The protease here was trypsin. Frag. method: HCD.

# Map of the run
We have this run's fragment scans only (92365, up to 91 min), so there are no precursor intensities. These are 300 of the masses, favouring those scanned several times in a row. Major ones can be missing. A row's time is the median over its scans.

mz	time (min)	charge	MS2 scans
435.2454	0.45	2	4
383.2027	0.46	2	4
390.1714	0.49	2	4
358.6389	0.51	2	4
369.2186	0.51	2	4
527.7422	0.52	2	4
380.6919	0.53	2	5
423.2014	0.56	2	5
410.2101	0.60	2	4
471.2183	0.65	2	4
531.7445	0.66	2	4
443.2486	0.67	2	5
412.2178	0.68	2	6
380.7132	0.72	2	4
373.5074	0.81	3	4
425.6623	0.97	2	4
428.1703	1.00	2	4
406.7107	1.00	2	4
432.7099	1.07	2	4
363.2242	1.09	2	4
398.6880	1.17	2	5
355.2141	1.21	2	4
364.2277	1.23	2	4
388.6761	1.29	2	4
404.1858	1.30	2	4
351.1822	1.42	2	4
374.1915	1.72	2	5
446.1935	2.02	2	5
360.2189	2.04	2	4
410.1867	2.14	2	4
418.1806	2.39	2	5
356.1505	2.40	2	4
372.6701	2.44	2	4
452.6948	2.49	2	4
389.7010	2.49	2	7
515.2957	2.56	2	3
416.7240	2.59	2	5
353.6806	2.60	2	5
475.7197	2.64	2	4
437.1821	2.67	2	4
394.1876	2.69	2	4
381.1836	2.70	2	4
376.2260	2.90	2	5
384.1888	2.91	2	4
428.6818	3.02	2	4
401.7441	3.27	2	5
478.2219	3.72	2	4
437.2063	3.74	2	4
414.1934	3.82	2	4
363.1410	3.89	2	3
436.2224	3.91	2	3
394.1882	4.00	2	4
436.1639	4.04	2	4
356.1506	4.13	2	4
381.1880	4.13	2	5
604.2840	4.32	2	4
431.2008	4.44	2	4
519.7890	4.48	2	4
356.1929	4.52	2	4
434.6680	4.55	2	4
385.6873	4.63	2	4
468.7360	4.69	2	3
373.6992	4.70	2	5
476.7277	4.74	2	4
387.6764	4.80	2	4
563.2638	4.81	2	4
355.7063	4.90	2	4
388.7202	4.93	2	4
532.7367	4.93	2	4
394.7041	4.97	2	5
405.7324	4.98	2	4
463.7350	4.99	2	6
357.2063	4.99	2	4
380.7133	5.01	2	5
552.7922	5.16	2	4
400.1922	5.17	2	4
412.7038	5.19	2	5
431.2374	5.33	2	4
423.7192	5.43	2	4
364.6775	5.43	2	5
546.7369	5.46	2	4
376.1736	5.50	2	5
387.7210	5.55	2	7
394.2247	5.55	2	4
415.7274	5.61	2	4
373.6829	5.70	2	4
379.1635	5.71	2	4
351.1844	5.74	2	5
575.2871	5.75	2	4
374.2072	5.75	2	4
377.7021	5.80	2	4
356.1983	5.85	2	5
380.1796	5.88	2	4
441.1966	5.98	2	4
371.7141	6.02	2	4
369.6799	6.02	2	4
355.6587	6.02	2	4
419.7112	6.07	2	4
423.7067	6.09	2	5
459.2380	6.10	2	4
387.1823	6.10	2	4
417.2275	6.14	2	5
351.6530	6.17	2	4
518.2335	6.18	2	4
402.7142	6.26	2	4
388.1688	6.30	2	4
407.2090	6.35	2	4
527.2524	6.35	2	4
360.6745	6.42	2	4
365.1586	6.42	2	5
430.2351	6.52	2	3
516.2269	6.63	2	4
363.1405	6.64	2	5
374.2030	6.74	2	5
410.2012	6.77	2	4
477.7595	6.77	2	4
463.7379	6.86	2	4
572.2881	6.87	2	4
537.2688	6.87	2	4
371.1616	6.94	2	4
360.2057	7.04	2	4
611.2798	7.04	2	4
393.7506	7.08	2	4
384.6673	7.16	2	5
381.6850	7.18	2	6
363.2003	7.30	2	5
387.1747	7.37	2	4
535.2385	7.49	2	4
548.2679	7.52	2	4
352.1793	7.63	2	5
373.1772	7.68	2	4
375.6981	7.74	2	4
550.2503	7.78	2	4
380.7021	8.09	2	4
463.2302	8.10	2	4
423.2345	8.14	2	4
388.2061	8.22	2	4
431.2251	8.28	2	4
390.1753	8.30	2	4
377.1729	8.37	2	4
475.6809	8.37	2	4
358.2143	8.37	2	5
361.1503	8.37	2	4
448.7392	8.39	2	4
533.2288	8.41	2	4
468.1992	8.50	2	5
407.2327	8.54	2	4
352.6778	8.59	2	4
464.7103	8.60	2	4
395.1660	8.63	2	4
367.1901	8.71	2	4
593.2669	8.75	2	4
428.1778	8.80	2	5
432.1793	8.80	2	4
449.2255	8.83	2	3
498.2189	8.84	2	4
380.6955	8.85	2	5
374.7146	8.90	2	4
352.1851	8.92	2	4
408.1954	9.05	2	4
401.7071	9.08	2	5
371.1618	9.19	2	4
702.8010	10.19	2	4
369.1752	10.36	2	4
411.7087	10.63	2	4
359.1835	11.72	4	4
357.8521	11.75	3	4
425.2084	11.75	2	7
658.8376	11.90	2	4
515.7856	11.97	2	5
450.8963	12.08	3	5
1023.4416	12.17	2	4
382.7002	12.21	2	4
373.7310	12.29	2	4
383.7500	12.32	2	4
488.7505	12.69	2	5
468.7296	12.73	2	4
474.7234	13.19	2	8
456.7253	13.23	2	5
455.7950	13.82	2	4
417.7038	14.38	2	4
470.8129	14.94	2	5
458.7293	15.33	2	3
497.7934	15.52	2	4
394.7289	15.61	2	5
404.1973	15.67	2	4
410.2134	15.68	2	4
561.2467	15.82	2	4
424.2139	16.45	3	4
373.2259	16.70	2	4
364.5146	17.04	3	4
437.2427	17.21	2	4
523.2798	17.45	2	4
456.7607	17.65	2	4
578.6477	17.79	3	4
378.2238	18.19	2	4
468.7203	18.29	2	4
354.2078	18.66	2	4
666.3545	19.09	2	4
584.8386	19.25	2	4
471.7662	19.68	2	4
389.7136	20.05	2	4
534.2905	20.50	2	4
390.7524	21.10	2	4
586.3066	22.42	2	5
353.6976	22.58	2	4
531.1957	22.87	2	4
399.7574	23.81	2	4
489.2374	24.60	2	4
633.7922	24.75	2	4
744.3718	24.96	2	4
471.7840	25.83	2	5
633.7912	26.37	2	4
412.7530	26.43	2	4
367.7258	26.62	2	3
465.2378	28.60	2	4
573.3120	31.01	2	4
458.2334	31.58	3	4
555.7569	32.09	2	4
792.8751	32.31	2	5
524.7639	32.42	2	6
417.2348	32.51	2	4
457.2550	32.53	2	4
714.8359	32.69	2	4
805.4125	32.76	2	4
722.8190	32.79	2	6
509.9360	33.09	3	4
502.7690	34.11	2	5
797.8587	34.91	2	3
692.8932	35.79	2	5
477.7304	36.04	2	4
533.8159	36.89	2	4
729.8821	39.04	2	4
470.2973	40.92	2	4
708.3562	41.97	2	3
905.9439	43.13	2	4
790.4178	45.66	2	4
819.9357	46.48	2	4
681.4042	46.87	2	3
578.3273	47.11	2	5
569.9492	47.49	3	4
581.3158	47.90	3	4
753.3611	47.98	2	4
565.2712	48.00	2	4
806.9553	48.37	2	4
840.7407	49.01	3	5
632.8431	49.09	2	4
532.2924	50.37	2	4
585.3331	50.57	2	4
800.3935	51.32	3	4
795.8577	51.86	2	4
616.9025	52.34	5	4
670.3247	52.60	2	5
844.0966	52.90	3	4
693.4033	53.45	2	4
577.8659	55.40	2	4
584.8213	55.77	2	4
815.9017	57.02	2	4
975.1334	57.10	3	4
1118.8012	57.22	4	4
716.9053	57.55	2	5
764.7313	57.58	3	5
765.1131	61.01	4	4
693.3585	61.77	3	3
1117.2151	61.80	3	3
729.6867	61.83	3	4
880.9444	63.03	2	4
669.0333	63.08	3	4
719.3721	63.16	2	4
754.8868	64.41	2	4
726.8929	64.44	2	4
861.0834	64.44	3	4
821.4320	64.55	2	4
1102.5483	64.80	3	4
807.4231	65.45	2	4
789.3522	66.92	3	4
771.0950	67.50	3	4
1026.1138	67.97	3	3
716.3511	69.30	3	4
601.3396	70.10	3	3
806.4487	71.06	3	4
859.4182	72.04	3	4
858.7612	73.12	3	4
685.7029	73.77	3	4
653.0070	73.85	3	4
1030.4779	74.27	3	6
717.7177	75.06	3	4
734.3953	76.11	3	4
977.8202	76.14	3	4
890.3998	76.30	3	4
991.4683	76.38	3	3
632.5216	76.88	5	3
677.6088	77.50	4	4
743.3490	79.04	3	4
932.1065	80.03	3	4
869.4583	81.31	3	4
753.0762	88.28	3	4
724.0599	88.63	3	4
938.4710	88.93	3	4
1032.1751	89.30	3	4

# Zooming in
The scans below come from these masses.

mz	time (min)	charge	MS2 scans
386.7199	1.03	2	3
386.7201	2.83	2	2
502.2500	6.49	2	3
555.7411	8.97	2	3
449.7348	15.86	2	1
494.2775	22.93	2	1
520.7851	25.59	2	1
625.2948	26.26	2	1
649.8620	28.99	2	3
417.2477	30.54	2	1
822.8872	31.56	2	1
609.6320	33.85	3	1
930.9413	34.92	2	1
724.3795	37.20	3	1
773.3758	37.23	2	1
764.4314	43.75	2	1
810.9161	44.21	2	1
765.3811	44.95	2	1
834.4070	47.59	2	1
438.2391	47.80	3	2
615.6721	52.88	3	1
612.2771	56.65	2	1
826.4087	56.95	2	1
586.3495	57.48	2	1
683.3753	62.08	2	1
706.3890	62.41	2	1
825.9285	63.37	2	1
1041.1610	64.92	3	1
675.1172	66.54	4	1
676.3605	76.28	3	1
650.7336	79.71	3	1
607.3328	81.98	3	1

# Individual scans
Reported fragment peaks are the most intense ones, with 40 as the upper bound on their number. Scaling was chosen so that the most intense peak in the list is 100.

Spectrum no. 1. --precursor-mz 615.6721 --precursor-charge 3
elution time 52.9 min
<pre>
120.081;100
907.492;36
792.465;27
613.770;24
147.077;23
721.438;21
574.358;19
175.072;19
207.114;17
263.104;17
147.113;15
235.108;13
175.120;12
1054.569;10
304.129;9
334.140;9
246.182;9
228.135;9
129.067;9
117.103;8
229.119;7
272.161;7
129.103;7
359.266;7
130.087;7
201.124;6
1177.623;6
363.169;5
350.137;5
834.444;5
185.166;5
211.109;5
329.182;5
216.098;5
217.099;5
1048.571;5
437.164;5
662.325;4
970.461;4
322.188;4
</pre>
Peak assignments: 147.113 (y1) | 834.444 (y7) | 1048.571 (y9) | 1177.623 (y10) | 228.135 (b2) | 129.103 (y1-H2O) | 130.087 (y1-NH3) | 211.109 (b2-NH3) | 329.182 (a3)
Interpretation: VQEVIVETLLGKEEMK
Conf.: probable, 90%
Likely also present: SSFDAFSQIVK (2+, m/z 614.81): 175.072 (b2) | 246.182 (y2) | 359.266 (y3) | 574.358 (y5) | 792.465 (y7) | 907.492 (y8)

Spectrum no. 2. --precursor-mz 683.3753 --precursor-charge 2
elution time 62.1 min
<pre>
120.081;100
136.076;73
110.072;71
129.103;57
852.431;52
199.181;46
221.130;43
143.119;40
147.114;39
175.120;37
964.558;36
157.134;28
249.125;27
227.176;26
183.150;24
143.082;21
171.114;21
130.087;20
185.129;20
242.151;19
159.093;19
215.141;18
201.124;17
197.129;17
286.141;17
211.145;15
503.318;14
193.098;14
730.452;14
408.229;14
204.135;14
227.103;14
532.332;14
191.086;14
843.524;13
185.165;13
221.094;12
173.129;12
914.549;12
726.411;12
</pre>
Peak assignments: 147.114 (y1) | 204.135 (y2) | 408.229 (y4) | 852.431 (y8) | 227.176 (b2) | 129.103 (y1-H2O) | 130.087 (y1-NH3) | 199.181 (a2) | 120.081 (imm(F))
Interpretation: LLSSIPEFAGFGK
Conf.: probable, 90%

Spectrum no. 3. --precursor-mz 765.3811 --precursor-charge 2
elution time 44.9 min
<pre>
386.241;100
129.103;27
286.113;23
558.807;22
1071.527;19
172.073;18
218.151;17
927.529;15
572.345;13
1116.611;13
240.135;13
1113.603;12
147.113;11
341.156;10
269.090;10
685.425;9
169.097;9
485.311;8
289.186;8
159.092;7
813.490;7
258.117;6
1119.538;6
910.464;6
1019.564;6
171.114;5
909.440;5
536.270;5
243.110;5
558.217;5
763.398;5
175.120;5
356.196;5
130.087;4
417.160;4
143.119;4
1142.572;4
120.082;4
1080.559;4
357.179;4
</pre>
Peak assignments: 147.113 (y1) | 218.151 (y2) | 289.186 (y3) | 386.241 (y4) | 485.311 (y5) | 572.345 (y6) | 685.425 (y7) | 813.490 (y8) | 927.529 (y9) | 1113.603 (y10) | 172.073 (b2) | 286.113 (b3) | 417.160 (b4) | 129.103 (y1-H2O) | 130.087 (y1-NH3) | 269.090 (b3-NH3) | 258.117 (a3) | 169.097 (int(PA)) | 240.135 (int(PAA)) | 243.110 (int(NQ)) | 356.196 (int(NQL)) | 159.092 (imm(W))
Interpretation: GNNMWNQLSVPAAK
Conf.: confident, 99%

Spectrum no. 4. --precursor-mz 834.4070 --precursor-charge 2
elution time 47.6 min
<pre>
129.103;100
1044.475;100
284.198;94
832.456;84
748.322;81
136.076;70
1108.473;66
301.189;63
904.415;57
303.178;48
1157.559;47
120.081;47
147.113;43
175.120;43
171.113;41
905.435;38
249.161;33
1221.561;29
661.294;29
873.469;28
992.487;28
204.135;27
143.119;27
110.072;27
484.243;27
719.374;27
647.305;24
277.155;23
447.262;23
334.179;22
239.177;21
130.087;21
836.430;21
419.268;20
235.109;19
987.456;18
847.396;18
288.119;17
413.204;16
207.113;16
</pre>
Peak assignments: 175.120 (y1) | 303.178 (y3) | 661.294 (y7) | 748.322 (y8) | 847.396 (y9) | 904.415 (y10) | 1108.473 (y12) | 1221.561 (y13) | 171.113 (b2) | 284.198 (b3) | 447.262 (b4) | 987.456 (y11-CH4SO) | 1044.475 (y12-CH4SO) | 1157.559 (y13-CH4SO) | 143.119 (a2) | 419.268 (a4) | 334.179 (int(YLG)) | 136.076 (imm(Y))
Interpretation: GLLYLGM[Oxidation]GVSGGEDGAR
Conf.: confident, 99%

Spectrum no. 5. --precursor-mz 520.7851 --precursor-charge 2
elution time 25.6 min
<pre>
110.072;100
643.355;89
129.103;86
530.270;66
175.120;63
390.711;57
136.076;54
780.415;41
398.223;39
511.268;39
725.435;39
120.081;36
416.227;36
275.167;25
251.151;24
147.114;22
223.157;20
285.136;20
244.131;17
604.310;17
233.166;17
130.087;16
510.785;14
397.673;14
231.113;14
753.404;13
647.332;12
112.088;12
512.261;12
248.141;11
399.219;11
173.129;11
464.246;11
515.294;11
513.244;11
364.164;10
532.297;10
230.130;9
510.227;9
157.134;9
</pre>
Peak assignments: 175.120 (y1) | 416.227 (y4) | 530.270 (y5) | 643.355 (y6) | 780.415 (y7) | 390.711 (y7++) | 464.246 (y8++) | 398.223 (b3) | 512.261 (y5-H2O) | 513.244 (y5-NH3) | 233.166 (a2) | 223.157 (int(HL-CO)) | 251.151 (int(HL)) | 285.136 (int(FH)) | 110.072 (imm(H)) | 112.088 (imm(R-NH3)) | 120.081 (imm(F))
Interpretation: IFHLNPSGR
Conf.: probable, 85%
Other possibilities: IFHINPSGR [unlikely, 15%]

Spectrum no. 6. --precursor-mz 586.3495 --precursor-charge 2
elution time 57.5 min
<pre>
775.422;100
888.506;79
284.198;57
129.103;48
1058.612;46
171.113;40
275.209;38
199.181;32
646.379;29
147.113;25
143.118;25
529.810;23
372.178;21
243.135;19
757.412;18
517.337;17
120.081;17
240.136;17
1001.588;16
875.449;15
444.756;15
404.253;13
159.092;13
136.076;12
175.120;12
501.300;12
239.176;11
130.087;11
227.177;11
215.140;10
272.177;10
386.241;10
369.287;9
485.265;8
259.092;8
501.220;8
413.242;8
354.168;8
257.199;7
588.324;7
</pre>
Peak assignments: 147.113 (y1) | 275.209 (y2) | 517.337 (y4) | 646.379 (y5) | 775.422 (y6) | 888.506 (y7) | 444.756 (y7++) | 1058.612 (y9) | 529.810 (y9++) | 284.198 (b3) | 129.103 (y1-H2O) | 130.087 (y1-NH3) | 257.199 (y2-H2O) | 757.412 (y6-H2O) | 143.118 (int(VA-CO)) | 171.113 (int(VA)) | 215.140 (int(LE-CO)) | 243.135 (int(LE)) | 259.092 (int(EE)) | 354.168 (int(LEE-H2O)) | 372.178 (int(LEE)) | 413.242 (int(VALE)) | 501.220 (int(LEEE))
Interpretation: IVALEEELKK
Conf.: probable, 90%
Other possibilities: IVALEELEKK [unlikely, 5%]

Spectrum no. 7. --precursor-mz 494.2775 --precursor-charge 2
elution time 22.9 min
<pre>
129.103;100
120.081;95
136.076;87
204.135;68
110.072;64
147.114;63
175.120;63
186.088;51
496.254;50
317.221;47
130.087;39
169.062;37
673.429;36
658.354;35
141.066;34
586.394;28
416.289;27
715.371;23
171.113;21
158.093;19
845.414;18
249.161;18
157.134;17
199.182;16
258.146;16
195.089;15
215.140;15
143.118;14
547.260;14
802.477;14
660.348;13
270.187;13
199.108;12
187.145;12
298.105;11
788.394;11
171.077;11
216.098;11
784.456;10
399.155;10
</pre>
Peak assignments: 147.114 (y1) | 204.135 (y2) | 317.221 (y3) | 416.289 (y4) | 586.394 (y6) | 673.429 (y7) | 802.477 (y8) | 186.088 (b2) | 129.103 (y1-H2O) | 130.087 (y1-NH3) | 784.456 (y8-H2O) | 169.062 (b2-NH3) | 298.105 (b3-NH3) | 158.093 (a2) | 258.146 (int(SGI))
Interpretation: ANESGIVLGK
Conf.: confident, 99%

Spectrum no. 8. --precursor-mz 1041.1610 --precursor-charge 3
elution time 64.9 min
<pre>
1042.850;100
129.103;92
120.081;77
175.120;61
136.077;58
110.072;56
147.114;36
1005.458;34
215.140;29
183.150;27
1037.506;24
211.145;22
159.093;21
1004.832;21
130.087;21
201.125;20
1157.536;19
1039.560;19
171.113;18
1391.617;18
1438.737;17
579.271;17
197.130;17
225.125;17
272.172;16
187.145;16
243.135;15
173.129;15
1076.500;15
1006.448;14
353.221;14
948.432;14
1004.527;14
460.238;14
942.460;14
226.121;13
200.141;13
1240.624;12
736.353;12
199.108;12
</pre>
Peak assignments: 175.120 (y1) | 272.172 (y2) | 460.238 (y4) | 736.353 (y6) | 948.432 (y8) | 1005.458 (y9) | 1076.500 (y10) | 1391.617 (y13) | 226.121 (int(AGP)) | 110.072 (imm(H)) | 120.081 (imm(F))
Interpretation: HKLEFISIFTDDGNINSNAGPDFEGMPR
Conf.: probable, 90%

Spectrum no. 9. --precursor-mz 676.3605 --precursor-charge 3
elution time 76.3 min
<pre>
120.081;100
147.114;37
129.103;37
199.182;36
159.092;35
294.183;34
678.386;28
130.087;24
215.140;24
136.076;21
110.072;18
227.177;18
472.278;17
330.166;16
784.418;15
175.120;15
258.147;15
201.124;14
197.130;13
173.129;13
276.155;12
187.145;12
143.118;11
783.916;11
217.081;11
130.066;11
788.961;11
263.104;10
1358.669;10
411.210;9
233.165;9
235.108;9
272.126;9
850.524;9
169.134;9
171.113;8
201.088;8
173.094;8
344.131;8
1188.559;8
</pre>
Peak assignments: 147.114 (y1) | 294.183 (y2) | 1188.559 (y10) | 1358.669 (y12) | 227.177 (b2) | 129.103 (y1-H2O) | 130.087 (y1-NH3) | 783.916 (y14-H2O++) | 199.182 (a2) | 143.118 (int(LG-CO)) | 171.113 (int(LG)) | 187.145 (int(LT-CO)) | 197.130 (int(LT-H2O)) | 215.140 (int(LT)) | 217.081 (int(TD)) | 235.108 (int(DF-CO)) | 263.104 (int(DF)) | 330.166 (int(LTD)) | 110.072 (imm(H)) | 120.081 (imm(F)) | 784.418 (y14-H2O++ isotope)
Interpretation: ILTDILGLEDHLGDIDFK
Conf.: probable, 90%

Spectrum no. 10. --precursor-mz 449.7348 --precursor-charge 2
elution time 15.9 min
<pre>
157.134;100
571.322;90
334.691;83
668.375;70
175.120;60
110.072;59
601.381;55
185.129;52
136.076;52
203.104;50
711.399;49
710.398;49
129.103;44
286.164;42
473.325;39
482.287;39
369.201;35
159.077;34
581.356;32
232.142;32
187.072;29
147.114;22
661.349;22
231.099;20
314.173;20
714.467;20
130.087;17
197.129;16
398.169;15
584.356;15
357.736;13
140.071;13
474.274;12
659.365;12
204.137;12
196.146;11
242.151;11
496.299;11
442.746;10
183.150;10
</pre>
Peak assignments: 175.120 (y1) | 232.142 (y2) | 474.274 (y4) | 571.322 (y5) | 286.164 (y5++) | 668.375 (y6) | 334.691 (y6++) | 231.099 (b2) | 203.104 (a2)
Interpretation: TEPPLEGR
Conf.: confident, 99%

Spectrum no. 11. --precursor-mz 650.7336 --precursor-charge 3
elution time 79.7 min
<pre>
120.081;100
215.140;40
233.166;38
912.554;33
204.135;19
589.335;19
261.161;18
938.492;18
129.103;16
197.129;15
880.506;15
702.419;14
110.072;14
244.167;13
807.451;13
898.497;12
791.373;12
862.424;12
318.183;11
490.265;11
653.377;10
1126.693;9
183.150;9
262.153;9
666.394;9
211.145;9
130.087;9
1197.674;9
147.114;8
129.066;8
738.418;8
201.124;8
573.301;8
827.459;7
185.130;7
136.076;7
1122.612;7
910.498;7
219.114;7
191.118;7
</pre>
Peak assignments: 262.153 (y2) | 490.265 (y4) | 589.335 (y5) | 702.419 (y6) | 912.554 (y8) | 1126.693 (y10) | 261.161 (b2) | 233.166 (a2) | 183.150 (int(IP-CO)) | 197.129 (int(TI-H2O)) | 201.124 (int(LS)) | 211.145 (int(IP)) | 215.140 (int(TI)) | 110.072 (imm(H)) | 120.081 (imm(F))
Interpretation: LFLSILHTIPLIVVESR
Conf.: probable, 90%

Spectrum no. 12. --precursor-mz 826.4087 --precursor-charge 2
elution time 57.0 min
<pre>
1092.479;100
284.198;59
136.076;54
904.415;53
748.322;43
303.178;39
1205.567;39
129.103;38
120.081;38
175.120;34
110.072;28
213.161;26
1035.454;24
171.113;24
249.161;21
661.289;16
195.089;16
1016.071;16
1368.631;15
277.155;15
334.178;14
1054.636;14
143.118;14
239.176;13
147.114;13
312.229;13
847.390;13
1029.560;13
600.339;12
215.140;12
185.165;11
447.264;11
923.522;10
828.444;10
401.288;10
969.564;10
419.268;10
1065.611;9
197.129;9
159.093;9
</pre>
Compared with scan 4, the neutral mass is about 16.00 Da lighter. The peaks in common include that scan's b3, b4, y1, y3, y7, y8, y9 and y10. Shifted by that mass: scan 4's y12 to 1092.479, y13 to 1205.567.
Peak assignments: 175.120 (y1) | 303.178 (y3) | 661.289 (y7) | 748.322 (y8) | 847.390 (y9) | 904.415 (y10) | 1035.454 (y11) | 1092.479 (y12) | 1205.567 (y13) | 1368.631 (y14) | 171.113 (b2) | 284.198 (b3) | 447.264 (b4) | 143.118 (a2) | 419.268 (a4) | 249.161 (int(LY-CO)) | 277.155 (int(LY)) | 334.178 (int(YLG)) | 136.076 (imm(Y))
Interpretation: GLLYLGMGVSGGEDGAR
Conf.: confident, 99%

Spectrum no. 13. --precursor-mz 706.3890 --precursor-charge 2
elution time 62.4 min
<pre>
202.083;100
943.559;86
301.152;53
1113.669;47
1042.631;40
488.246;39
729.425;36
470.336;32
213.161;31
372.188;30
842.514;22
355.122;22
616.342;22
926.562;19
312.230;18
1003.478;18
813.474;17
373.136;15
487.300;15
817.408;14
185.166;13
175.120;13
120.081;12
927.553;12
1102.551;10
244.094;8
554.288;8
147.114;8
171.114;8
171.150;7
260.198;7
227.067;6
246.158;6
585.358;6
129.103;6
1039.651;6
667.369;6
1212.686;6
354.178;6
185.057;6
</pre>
Peak assignments: 147.114 (y1) | 260.198 (y2) | 470.336 (y4) | 585.358 (y5) | 813.474 (y7) | 926.562 (y8) | 1039.651 (y9) | 373.136 (b3) | 129.103 (y1-H2O) | 227.067 (b2-H2O) | 355.122 (b3-H2O)
Interpretation: EDQLLEVDPILK
Conf.: confident, 99%

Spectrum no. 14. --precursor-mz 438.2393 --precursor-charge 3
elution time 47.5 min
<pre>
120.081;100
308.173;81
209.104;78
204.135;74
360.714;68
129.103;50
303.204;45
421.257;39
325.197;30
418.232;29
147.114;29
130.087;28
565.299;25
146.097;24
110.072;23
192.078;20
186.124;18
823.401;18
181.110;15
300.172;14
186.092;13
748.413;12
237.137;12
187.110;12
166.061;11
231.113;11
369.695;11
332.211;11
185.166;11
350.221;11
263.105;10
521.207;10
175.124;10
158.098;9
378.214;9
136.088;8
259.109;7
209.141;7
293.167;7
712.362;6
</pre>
Peak assignments: 147.114 (y1) | 204.135 (y2) | 303.204 (y3) | 418.232 (y4) | 565.299 (y5) | 209.104 (b2) | 308.173 (b3) | 421.257 (b4) | 748.413 (b7) | 129.103 (y1-H2O) | 130.087 (y1-NH3) | 186.124 (y2-H2O) | 187.110 (y2-NH3) | 181.110 (a2) | 209.141 (int(HV-CO)) | 231.113 (int(T[Dehydrated]F)) | 237.137 (int(HV)) | 263.105 (int(FD)) | 350.221 (int(HVL)) | 110.072 (imm(H)) | 120.081 (imm(F))
Interpretation: AHVLPT[Dehydrated]FFDVGK
Conf.: probable, 85%

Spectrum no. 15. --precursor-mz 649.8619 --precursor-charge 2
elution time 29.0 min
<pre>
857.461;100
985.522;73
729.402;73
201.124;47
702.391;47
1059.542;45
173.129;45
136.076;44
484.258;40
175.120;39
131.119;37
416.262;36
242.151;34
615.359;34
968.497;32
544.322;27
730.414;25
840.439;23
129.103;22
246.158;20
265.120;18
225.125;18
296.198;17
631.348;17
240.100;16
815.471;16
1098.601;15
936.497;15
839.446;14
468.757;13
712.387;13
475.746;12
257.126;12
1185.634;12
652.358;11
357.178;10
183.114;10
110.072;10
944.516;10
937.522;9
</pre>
Peak assignments: 175.120 (y1) | 246.158 (y2) | 416.262 (y4) | 544.322 (y5) | 615.359 (y6) | 729.402 (y7) | 857.461 (y8) | 985.522 (y9) | 1098.601 (y10) | 1185.634 (y11) | 201.124 (b2) | 840.439 (y8-NH3) | 968.497 (y9-NH3) | 183.114 (b2-H2O) | 296.198 (b3-H2O) | 173.129 (a2) | 242.151 (int(IQ)) | 257.126 (int(QQ))
Interpretation: LSIQQNAQGLAR
Conf.: confident, 99%

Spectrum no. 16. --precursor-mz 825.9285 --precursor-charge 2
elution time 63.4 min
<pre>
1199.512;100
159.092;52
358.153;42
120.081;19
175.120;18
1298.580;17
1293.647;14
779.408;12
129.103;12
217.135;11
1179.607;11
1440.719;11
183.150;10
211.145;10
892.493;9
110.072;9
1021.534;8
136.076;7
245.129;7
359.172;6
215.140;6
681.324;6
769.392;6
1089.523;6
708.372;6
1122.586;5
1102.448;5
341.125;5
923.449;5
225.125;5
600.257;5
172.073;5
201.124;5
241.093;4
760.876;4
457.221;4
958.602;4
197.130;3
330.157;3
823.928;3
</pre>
Peak assignments: 175.120 (y1) | 708.372 (y6) | 779.408 (y7) | 892.493 (y8) | 1021.534 (y9) | 1122.586 (y10) | 1179.607 (y11) | 1293.647 (y12) | 1440.719 (y13) | 769.392 (y14++) | 211.145 (b2) | 760.876 (y14-NH3++) | 183.150 (a2) | 359.172 (int(PFN)) | 120.081 (imm(F))
Interpretation: IPFNGTEIATFVADR
Conf.: confident, 99%

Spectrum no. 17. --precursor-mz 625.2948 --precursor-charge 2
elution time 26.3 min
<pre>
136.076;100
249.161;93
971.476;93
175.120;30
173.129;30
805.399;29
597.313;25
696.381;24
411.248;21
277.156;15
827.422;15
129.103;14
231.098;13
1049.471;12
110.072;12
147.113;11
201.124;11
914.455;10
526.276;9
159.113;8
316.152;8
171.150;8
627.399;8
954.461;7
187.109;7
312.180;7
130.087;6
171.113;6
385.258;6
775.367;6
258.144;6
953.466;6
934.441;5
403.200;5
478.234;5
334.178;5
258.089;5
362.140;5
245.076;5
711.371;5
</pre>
Peak assignments: 175.120 (y1) | 805.399 (y7) | 403.200 (y7++) | 934.441 (y8) | 1049.471 (y9) | 201.124 (b2) | 316.152 (b3) | 173.129 (a2)
Interpretation: SLDEPNTFGNR
Conf.: likely, 70%

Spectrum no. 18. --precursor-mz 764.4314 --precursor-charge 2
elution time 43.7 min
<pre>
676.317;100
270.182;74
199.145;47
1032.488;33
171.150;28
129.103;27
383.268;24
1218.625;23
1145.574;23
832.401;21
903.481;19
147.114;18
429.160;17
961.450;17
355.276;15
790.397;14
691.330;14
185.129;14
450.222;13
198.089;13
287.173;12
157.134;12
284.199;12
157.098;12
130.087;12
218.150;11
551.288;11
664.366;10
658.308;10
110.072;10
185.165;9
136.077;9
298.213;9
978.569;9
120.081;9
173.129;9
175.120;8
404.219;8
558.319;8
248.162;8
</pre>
Peak assignments: 147.114 (y1) | 218.150 (y2) | 978.569 (y9) | 558.319 (y10++) | 284.199 (b3) | 129.103 (y1-H2O) | 130.087 (y1-NH3) | 185.165 (a2) | 110.072 (imm(H)) | 120.081 (imm(F))
Interpretation: LVAEHFLAQISTAK
Conf.: probable, 90%

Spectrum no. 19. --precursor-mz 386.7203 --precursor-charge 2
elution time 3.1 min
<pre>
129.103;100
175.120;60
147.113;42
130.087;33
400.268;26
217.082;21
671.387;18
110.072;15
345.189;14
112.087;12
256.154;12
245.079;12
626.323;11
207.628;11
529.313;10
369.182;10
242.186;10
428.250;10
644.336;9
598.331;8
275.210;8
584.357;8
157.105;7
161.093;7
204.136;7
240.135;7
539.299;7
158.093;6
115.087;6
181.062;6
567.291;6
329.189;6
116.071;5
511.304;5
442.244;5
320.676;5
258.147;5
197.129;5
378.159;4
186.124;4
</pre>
Peak assignments: 147.113 (y1) | 428.250 (y4) | 584.357 (y5) | 671.387 (y6) | 345.189 (b3) | 442.244 (b4) | 539.299 (b5) | 626.323 (b6) | 129.103 (y1-H2O) | 130.087 (y1-NH3) | 161.093 (a2) | 511.304 (a5) | 598.331 (a6) | 112.087 (imm(R-NH3))
Interpretation: TSRPPSK
Conf.: confident, 99%

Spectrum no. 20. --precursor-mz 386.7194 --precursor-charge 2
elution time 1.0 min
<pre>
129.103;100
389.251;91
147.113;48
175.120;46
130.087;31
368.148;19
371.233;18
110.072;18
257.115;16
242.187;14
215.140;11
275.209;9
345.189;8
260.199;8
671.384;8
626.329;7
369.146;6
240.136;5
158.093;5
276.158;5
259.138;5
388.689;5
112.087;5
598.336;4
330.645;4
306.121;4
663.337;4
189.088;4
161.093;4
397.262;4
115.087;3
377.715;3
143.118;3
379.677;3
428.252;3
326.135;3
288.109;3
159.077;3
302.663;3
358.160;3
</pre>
The same precursor as scan 19, but 2 min earlier. Recurring here: scan 19's b3, b6, y1, y4 and y6.
Peak assignments: 147.113 (y1) | 428.252 (y4) | 671.384 (y6) | 189.088 (b2) | 345.189 (b3) | 626.329 (b6) | 129.103 (y1-H2O) | 130.087 (y1-NH3) | 161.093 (a2) | 598.336 (a6) | 377.715 (parent-H2O++) | 112.087 (imm(R-NH3))
Interpretation: TSRPPSK
Conf.: likely, 80%

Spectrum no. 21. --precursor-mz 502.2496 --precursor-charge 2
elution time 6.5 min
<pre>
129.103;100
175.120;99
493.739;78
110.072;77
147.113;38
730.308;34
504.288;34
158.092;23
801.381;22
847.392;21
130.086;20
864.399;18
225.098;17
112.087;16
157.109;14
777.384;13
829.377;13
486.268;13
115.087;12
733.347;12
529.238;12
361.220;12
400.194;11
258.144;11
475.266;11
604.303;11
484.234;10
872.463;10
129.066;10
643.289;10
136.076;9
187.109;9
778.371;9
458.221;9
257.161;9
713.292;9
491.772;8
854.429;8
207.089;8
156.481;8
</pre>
Peak assignments: 175.120 (y1) | 361.220 (y3) | 475.266 (y4) | 604.303 (y5) | 733.347 (y6) | 847.392 (y7) | 400.194 (b3) | 529.238 (b4) | 643.289 (b5) | 730.308 (b6) | 829.377 (b7) | 157.109 (y1-H2O) | 158.092 (y1-NH3) | 257.161 (y2-NH3) | 713.292 (b6-NH3) | 493.739 (parent-NH3++) | 187.109 (int(SV)) | 112.087 (imm(R-NH3))
Interpretation: RNEENSVR
Conf.: confident, 99%

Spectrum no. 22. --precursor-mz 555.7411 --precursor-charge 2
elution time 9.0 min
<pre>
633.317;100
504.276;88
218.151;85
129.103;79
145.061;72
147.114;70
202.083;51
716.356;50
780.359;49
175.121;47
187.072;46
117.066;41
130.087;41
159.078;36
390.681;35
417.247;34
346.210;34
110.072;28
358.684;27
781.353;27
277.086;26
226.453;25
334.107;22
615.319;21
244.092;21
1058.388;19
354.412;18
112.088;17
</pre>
Peak assignments: 147.114 (y1) | 218.151 (y2) | 346.210 (y3) | 417.247 (y4) | 504.276 (y5) | 633.317 (y6) | 780.359 (y7) | 390.681 (y7++) | 145.061 (b2) | 202.083 (b3) | 129.103 (y1-H2O) | 130.087 (y1-NH3) | 615.319 (y6-H2O) | 716.356 (y7-CH4SO) | 358.684 (y7-CH4SO++) | 117.066 (a2) | 159.078 (int(SA)) | 187.072 (int(GE)) | 244.092 (int(GGE)) | 277.086 (int(EM[Oxidation])) | 334.107 (int(GEM[Oxidation]))
Interpretation: SGGEM[Oxidation]ESAQAK
Conf.: confident, 99%

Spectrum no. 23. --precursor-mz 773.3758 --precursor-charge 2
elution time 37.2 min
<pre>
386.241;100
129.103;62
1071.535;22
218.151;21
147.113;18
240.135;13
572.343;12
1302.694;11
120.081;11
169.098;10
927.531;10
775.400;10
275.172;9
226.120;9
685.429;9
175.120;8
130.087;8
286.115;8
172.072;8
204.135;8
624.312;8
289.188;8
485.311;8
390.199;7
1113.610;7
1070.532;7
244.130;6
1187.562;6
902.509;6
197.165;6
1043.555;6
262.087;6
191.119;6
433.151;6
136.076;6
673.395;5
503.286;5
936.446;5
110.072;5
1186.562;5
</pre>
Compared with scan 3, this peptide measures about 15.99 Da heavier. The peaks in common include that scan's y2, y3, y4, y5, y6, y7, y9 and y10. Shifted by that mass: that scan's b4 to 433.151.
Peak assignments: 147.113 (y1) | 218.151 (y2) | 289.188 (y3) | 386.241 (y4) | 485.311 (y5) | 572.343 (y6) | 685.429 (y7) | 927.531 (y9) | 1113.610 (y10) | 172.072 (b2) | 286.115 (b3) | 433.151 (b4) | 129.103 (y1-H2O) | 130.087 (y1-NH3) | 169.098 (int(PA)) | 240.135 (int(PAA)) | 262.087 (int(NM[Oxidation]))
Interpretation: GNNM[Oxidation]WNQLSVPAAK
Conf.: confident, 99%

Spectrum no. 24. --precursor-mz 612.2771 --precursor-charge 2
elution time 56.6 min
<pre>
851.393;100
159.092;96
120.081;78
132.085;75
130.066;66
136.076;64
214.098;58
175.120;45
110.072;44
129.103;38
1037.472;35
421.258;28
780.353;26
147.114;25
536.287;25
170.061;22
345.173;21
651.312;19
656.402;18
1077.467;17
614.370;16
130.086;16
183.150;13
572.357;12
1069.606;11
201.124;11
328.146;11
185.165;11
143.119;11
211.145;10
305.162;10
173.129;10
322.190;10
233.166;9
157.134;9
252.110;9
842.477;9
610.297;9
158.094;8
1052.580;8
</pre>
Peak assignments: 175.120 (y1) | 322.190 (y2) | 421.258 (y3) | 536.287 (y4) | 651.312 (y5) | 780.353 (y6) | 851.393 (y7) | 1037.472 (y8) | 158.094 (y1-NH3) | 305.162 (y2-NH3) | 345.173 (a2) | 120.081 (imm(F)) | 159.092 (imm(W))
Interpretation: WWAEDDVFR
Conf.: confident, 99%

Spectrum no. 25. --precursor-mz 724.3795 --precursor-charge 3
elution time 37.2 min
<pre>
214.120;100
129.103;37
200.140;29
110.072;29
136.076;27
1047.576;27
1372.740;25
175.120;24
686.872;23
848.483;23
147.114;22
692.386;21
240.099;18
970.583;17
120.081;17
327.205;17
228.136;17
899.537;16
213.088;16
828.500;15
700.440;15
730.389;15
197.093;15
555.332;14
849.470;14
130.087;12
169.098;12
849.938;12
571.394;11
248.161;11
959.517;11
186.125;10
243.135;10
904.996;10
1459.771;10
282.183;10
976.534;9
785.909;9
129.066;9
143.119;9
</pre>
Peak assignments: 147.114 (y1) | 248.161 (y2) | 555.332 (y5) | 692.386 (y6) | 848.483 (y8) | 976.534 (y9) | 1047.576 (y10) | 1372.740 (y13) | 686.872 (y13++) | 1459.771 (y14) | 730.389 (y14++) | 214.120 (b2) | 327.205 (b3) | 129.103 (y1-H2O) | 130.087 (y1-NH3) | 959.517 (y9-NH3) | 785.909 (y15-NH3++) | 849.938 (y16-NH3++) | 197.093 (b2-NH3) | 186.125 (a2) | 200.140 (int(NI-CO)) | 213.088 (int(PD)) | 228.136 (int(NI)) | 243.135 (int(IE)) | 110.072 (imm(H))
Interpretation: VNIEQQSPDIAQGVHGHLTK
Conf.: confident, 99%

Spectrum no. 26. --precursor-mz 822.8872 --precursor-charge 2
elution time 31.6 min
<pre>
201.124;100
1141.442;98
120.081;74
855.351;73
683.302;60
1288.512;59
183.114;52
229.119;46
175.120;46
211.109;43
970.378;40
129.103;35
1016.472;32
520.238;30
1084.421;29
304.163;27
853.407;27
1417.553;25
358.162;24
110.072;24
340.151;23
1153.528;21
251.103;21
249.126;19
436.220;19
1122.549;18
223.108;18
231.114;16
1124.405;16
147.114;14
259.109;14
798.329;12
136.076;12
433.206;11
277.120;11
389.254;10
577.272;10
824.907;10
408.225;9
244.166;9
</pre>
Peak assignments: 175.120 (y1) | 389.254 (y3) | 853.407 (y7) | 1016.472 (y8) | 1153.528 (y9) | 577.272 (y9++) | 251.103 (b2) | 223.108 (a2) | 110.072 (imm(H)) | 136.076 (imm(Y))
Interpretation: SYLQHYGYEDTLR
Conf.: confident, 99%
Likely also present: EVEFGNDGDYSEER (2+, m/z 823.34): 229.119 (b2) | 304.163 (y2) | 358.162 (b3) | 433.206 (y3) | 520.238 (y4) | 683.302 (y5) | 798.329 (y6) | 855.351 (y7) | 970.378 (y8) | 1084.421 (y9) | 1141.442 (y10) | 1288.512 (y11) | 1417.553 (y12)

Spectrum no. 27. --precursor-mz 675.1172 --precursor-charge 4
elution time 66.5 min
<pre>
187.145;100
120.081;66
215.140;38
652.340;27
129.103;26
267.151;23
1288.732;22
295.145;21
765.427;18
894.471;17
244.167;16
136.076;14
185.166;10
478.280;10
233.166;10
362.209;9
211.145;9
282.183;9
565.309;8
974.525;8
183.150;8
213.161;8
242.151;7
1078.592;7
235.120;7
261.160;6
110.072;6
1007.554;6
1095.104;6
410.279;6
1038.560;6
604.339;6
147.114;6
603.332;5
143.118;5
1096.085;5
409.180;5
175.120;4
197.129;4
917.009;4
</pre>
Peak assignments: 147.114 (y1) | 244.167 (y2) | 478.280 (y4) | 565.309 (y5) | 652.340 (y6) | 765.427 (y7) | 894.471 (y8) | 1007.554 (y9) | 1078.592 (y10) | 1288.732 (y12) | 917.009 (y17++) | 974.525 (y18++) | 1038.560 (y19++) | 1095.104 (y20++) | 215.140 (b2) | 362.209 (b3) | 129.103 (y1-H2O) | 197.129 (b2-H2O) | 187.145 (a2) | 183.150 (int(PL-CO)) | 211.145 (int(PL)) | 233.166 (int(LF-CO)) | 235.120 (int(PH)) | 242.151 (int(LQ)) | 261.160 (int(LF)) | 267.151 (int(FF-CO)) | 282.183 (int(PLA)) | 295.145 (int(FF)) | 410.279 (int(KPLA)) | 110.072 (imm(H)) | 120.081 (imm(F))
Interpretation: TLFFLQDDSTLKPLAIELSSPHPK
Conf.: confident, 99%

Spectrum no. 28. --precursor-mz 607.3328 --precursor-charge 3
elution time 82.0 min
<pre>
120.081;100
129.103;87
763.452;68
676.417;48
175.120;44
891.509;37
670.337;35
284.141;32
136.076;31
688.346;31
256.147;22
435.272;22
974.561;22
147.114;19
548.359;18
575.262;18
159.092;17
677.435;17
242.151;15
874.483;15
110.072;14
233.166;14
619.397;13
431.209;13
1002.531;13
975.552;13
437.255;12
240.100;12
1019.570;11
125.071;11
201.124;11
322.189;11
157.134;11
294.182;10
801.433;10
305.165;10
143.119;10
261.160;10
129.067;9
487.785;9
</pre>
Peak assignments: 175.120 (y1) | 322.189 (y2) | 435.272 (y3) | 548.359 (y4) | 619.397 (y5) | 676.417 (y6) | 763.452 (y7) | 891.509 (y8) | 1019.570 (y9) | 284.141 (b2) | 431.209 (b3) | 575.262 (b5) | 688.346 (b6) | 801.433 (b7) | 305.165 (y2-NH3) | 874.483 (y8-NH3) | 437.255 (y8-H2O++) | 670.337 (b6-H2O) | 256.147 (a2) | 129.067 (int(GA)) | 201.124 (int(SL)) | 233.166 (int(LF-CO)) | 242.151 (int(LQ)) | 261.160 (int(LF)) | 120.081 (imm(F)) | 159.092 (imm(W))
Interpretation: PWFGSLLQQSGAILFR
Conf.: confident, 99%

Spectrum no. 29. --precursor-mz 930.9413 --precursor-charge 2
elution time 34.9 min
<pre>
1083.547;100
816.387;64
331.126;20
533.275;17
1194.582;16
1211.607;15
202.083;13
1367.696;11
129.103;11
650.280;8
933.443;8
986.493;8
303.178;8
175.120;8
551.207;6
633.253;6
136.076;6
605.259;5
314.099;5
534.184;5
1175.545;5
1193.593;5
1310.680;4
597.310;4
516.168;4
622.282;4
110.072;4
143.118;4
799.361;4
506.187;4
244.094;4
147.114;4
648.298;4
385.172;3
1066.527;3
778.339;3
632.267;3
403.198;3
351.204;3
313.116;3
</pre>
Peak assignments: 175.120 (y1) | 303.178 (y2) | 533.275 (y4) | 648.298 (y5) | 816.387 (y7) | 986.493 (y9) | 1083.547 (y10) | 1211.607 (y11) | 1310.680 (y12) | 1367.696 (y13) | 202.083 (b2) | 331.126 (b3) | 551.207 (b5) | 650.280 (b6) | 778.339 (b7) | 799.361 (y7-NH3) | 1066.527 (y10-NH3) | 1193.593 (y11-H2O) | 1194.582 (y11-NH3) | 313.116 (b3-H2O) | 314.099 (b3-NH3) | 534.184 (b5-NH3) | 632.267 (b6-H2O) | 633.253 (b6-NH3) | 622.282 (a6) | 244.094 (int(NE)) | 385.172 (int(PADT)) | 136.076 (imm(Y))
Interpretation: SNEYGVQPGIPADTEQR
Conf.: confident, 99%

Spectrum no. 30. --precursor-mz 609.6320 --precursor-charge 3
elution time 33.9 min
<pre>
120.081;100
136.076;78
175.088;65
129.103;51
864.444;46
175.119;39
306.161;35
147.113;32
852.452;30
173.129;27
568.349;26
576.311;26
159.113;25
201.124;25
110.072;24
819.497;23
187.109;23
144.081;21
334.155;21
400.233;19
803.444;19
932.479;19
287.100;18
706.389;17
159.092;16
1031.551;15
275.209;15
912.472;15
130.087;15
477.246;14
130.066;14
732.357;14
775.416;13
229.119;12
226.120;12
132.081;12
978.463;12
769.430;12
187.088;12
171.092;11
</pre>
Peak assignments: 175.119 (y1) | 400.233 (y3) | 775.416 (y6) | 912.472 (y7) | 732.357 (y12++) | 201.124 (b2) | 173.129 (a2) | 110.072 (imm(H)) | 120.081 (imm(F)) | 136.076 (imm(Y))
Interpretation: VTYN[Deamidated]GHELHEFVPQR
Conf.: possible, 50%

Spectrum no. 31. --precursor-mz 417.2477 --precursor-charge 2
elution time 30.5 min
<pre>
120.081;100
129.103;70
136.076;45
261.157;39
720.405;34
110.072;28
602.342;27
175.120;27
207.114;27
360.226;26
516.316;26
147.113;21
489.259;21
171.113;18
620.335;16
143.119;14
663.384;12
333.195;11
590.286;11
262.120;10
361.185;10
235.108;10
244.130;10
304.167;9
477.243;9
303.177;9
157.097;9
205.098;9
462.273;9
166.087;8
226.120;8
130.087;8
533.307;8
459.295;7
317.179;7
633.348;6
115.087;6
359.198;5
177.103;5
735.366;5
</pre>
Peak assignments: 147.113 (y1) | 261.157 (y2) | 360.226 (y3) | 459.295 (y4) | 516.316 (y5) | 663.384 (y6) | 720.405 (y7) | 171.113 (b2) | 129.103 (y1-H2O) | 130.087 (y1-NH3) | 244.130 (y2-NH3) | 143.119 (a2) | 157.097 (int(GV)) | 177.103 (int(GF-CO)) | 205.098 (int(GF)) | 262.120 (int(GFG)) | 304.167 (int(FGV)) | 120.081 (imm(F))
Interpretation: LGFGVVNK
Conf.: confident, 98%

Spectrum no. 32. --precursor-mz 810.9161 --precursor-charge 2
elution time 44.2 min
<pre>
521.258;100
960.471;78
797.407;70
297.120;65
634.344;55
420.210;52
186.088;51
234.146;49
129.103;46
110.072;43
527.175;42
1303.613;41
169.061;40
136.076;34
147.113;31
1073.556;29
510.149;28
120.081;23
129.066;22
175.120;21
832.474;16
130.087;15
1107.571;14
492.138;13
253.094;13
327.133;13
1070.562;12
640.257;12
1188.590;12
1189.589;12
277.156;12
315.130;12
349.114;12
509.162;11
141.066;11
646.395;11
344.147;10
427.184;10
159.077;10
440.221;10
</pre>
Peak assignments: 147.113 (y1) | 1107.571 (y10) | 129.103 (y1-H2O) | 130.087 (y1-NH3) | 1189.589 (y11-NH3) | 120.081 (imm(F))
Interpretation: TAQNVEEAFIQTAAK
Conf.: possible, 60%

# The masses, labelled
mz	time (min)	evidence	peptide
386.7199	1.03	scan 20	TSRPPSK (uncertain)
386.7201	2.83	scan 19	TSRPPSK
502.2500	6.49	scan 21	RNEENSVR
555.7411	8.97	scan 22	SGGEM[Oxidation]ESAQAK
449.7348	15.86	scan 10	TEPPLEGR
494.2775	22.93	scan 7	ANESGIVLGK
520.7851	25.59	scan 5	IFHLNPSGR
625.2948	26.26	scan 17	SLDEPNTFGNR (uncertain)
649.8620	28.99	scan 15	LSIQQNAQGLAR
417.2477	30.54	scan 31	LGFGVVNK
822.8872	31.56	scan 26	SYLQHYGYEDTLR
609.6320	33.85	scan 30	VTYN[Deamidated]GHELHEFVPQR (only a guess)
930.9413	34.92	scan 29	SNEYGVQPGIPADTEQR
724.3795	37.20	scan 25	VNIEQQSPDIAQGVHGHLTK
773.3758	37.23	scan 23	GNNM[Oxidation]WNQLSVPAAK
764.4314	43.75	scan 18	LVAEHFLAQISTAK
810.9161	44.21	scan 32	TAQNVEEAFIQTAAK (uncertain)
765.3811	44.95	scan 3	GNNMWNQLSVPAAK
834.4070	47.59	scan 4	GLLYLGM[Oxidation]GVSGGEDGAR
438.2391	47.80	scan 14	AHVLPT[Dehydrated]FFDVGK
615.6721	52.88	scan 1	VQEVIVETLLGKEEMK
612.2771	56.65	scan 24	WWAEDDVFR
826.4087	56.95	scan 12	GLLYLGMGVSGGEDGAR
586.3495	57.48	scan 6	IVALEEELKK
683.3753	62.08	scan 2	LLSSIPEFAGFGK
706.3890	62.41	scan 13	EDQLLEVDPILK
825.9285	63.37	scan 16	IPFNGTEIATFVADR
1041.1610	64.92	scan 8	HKLEFISIFTDDGNINSNAGPDFEGMPR
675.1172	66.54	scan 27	TLFFLQDDSTLKPLAIELSSPHPK
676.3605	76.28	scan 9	ILTDILGLEDHLGDIDFK
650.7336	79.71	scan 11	LFLSILHTIPLIVVESR
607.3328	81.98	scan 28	PWFGSLLQQSGAILFR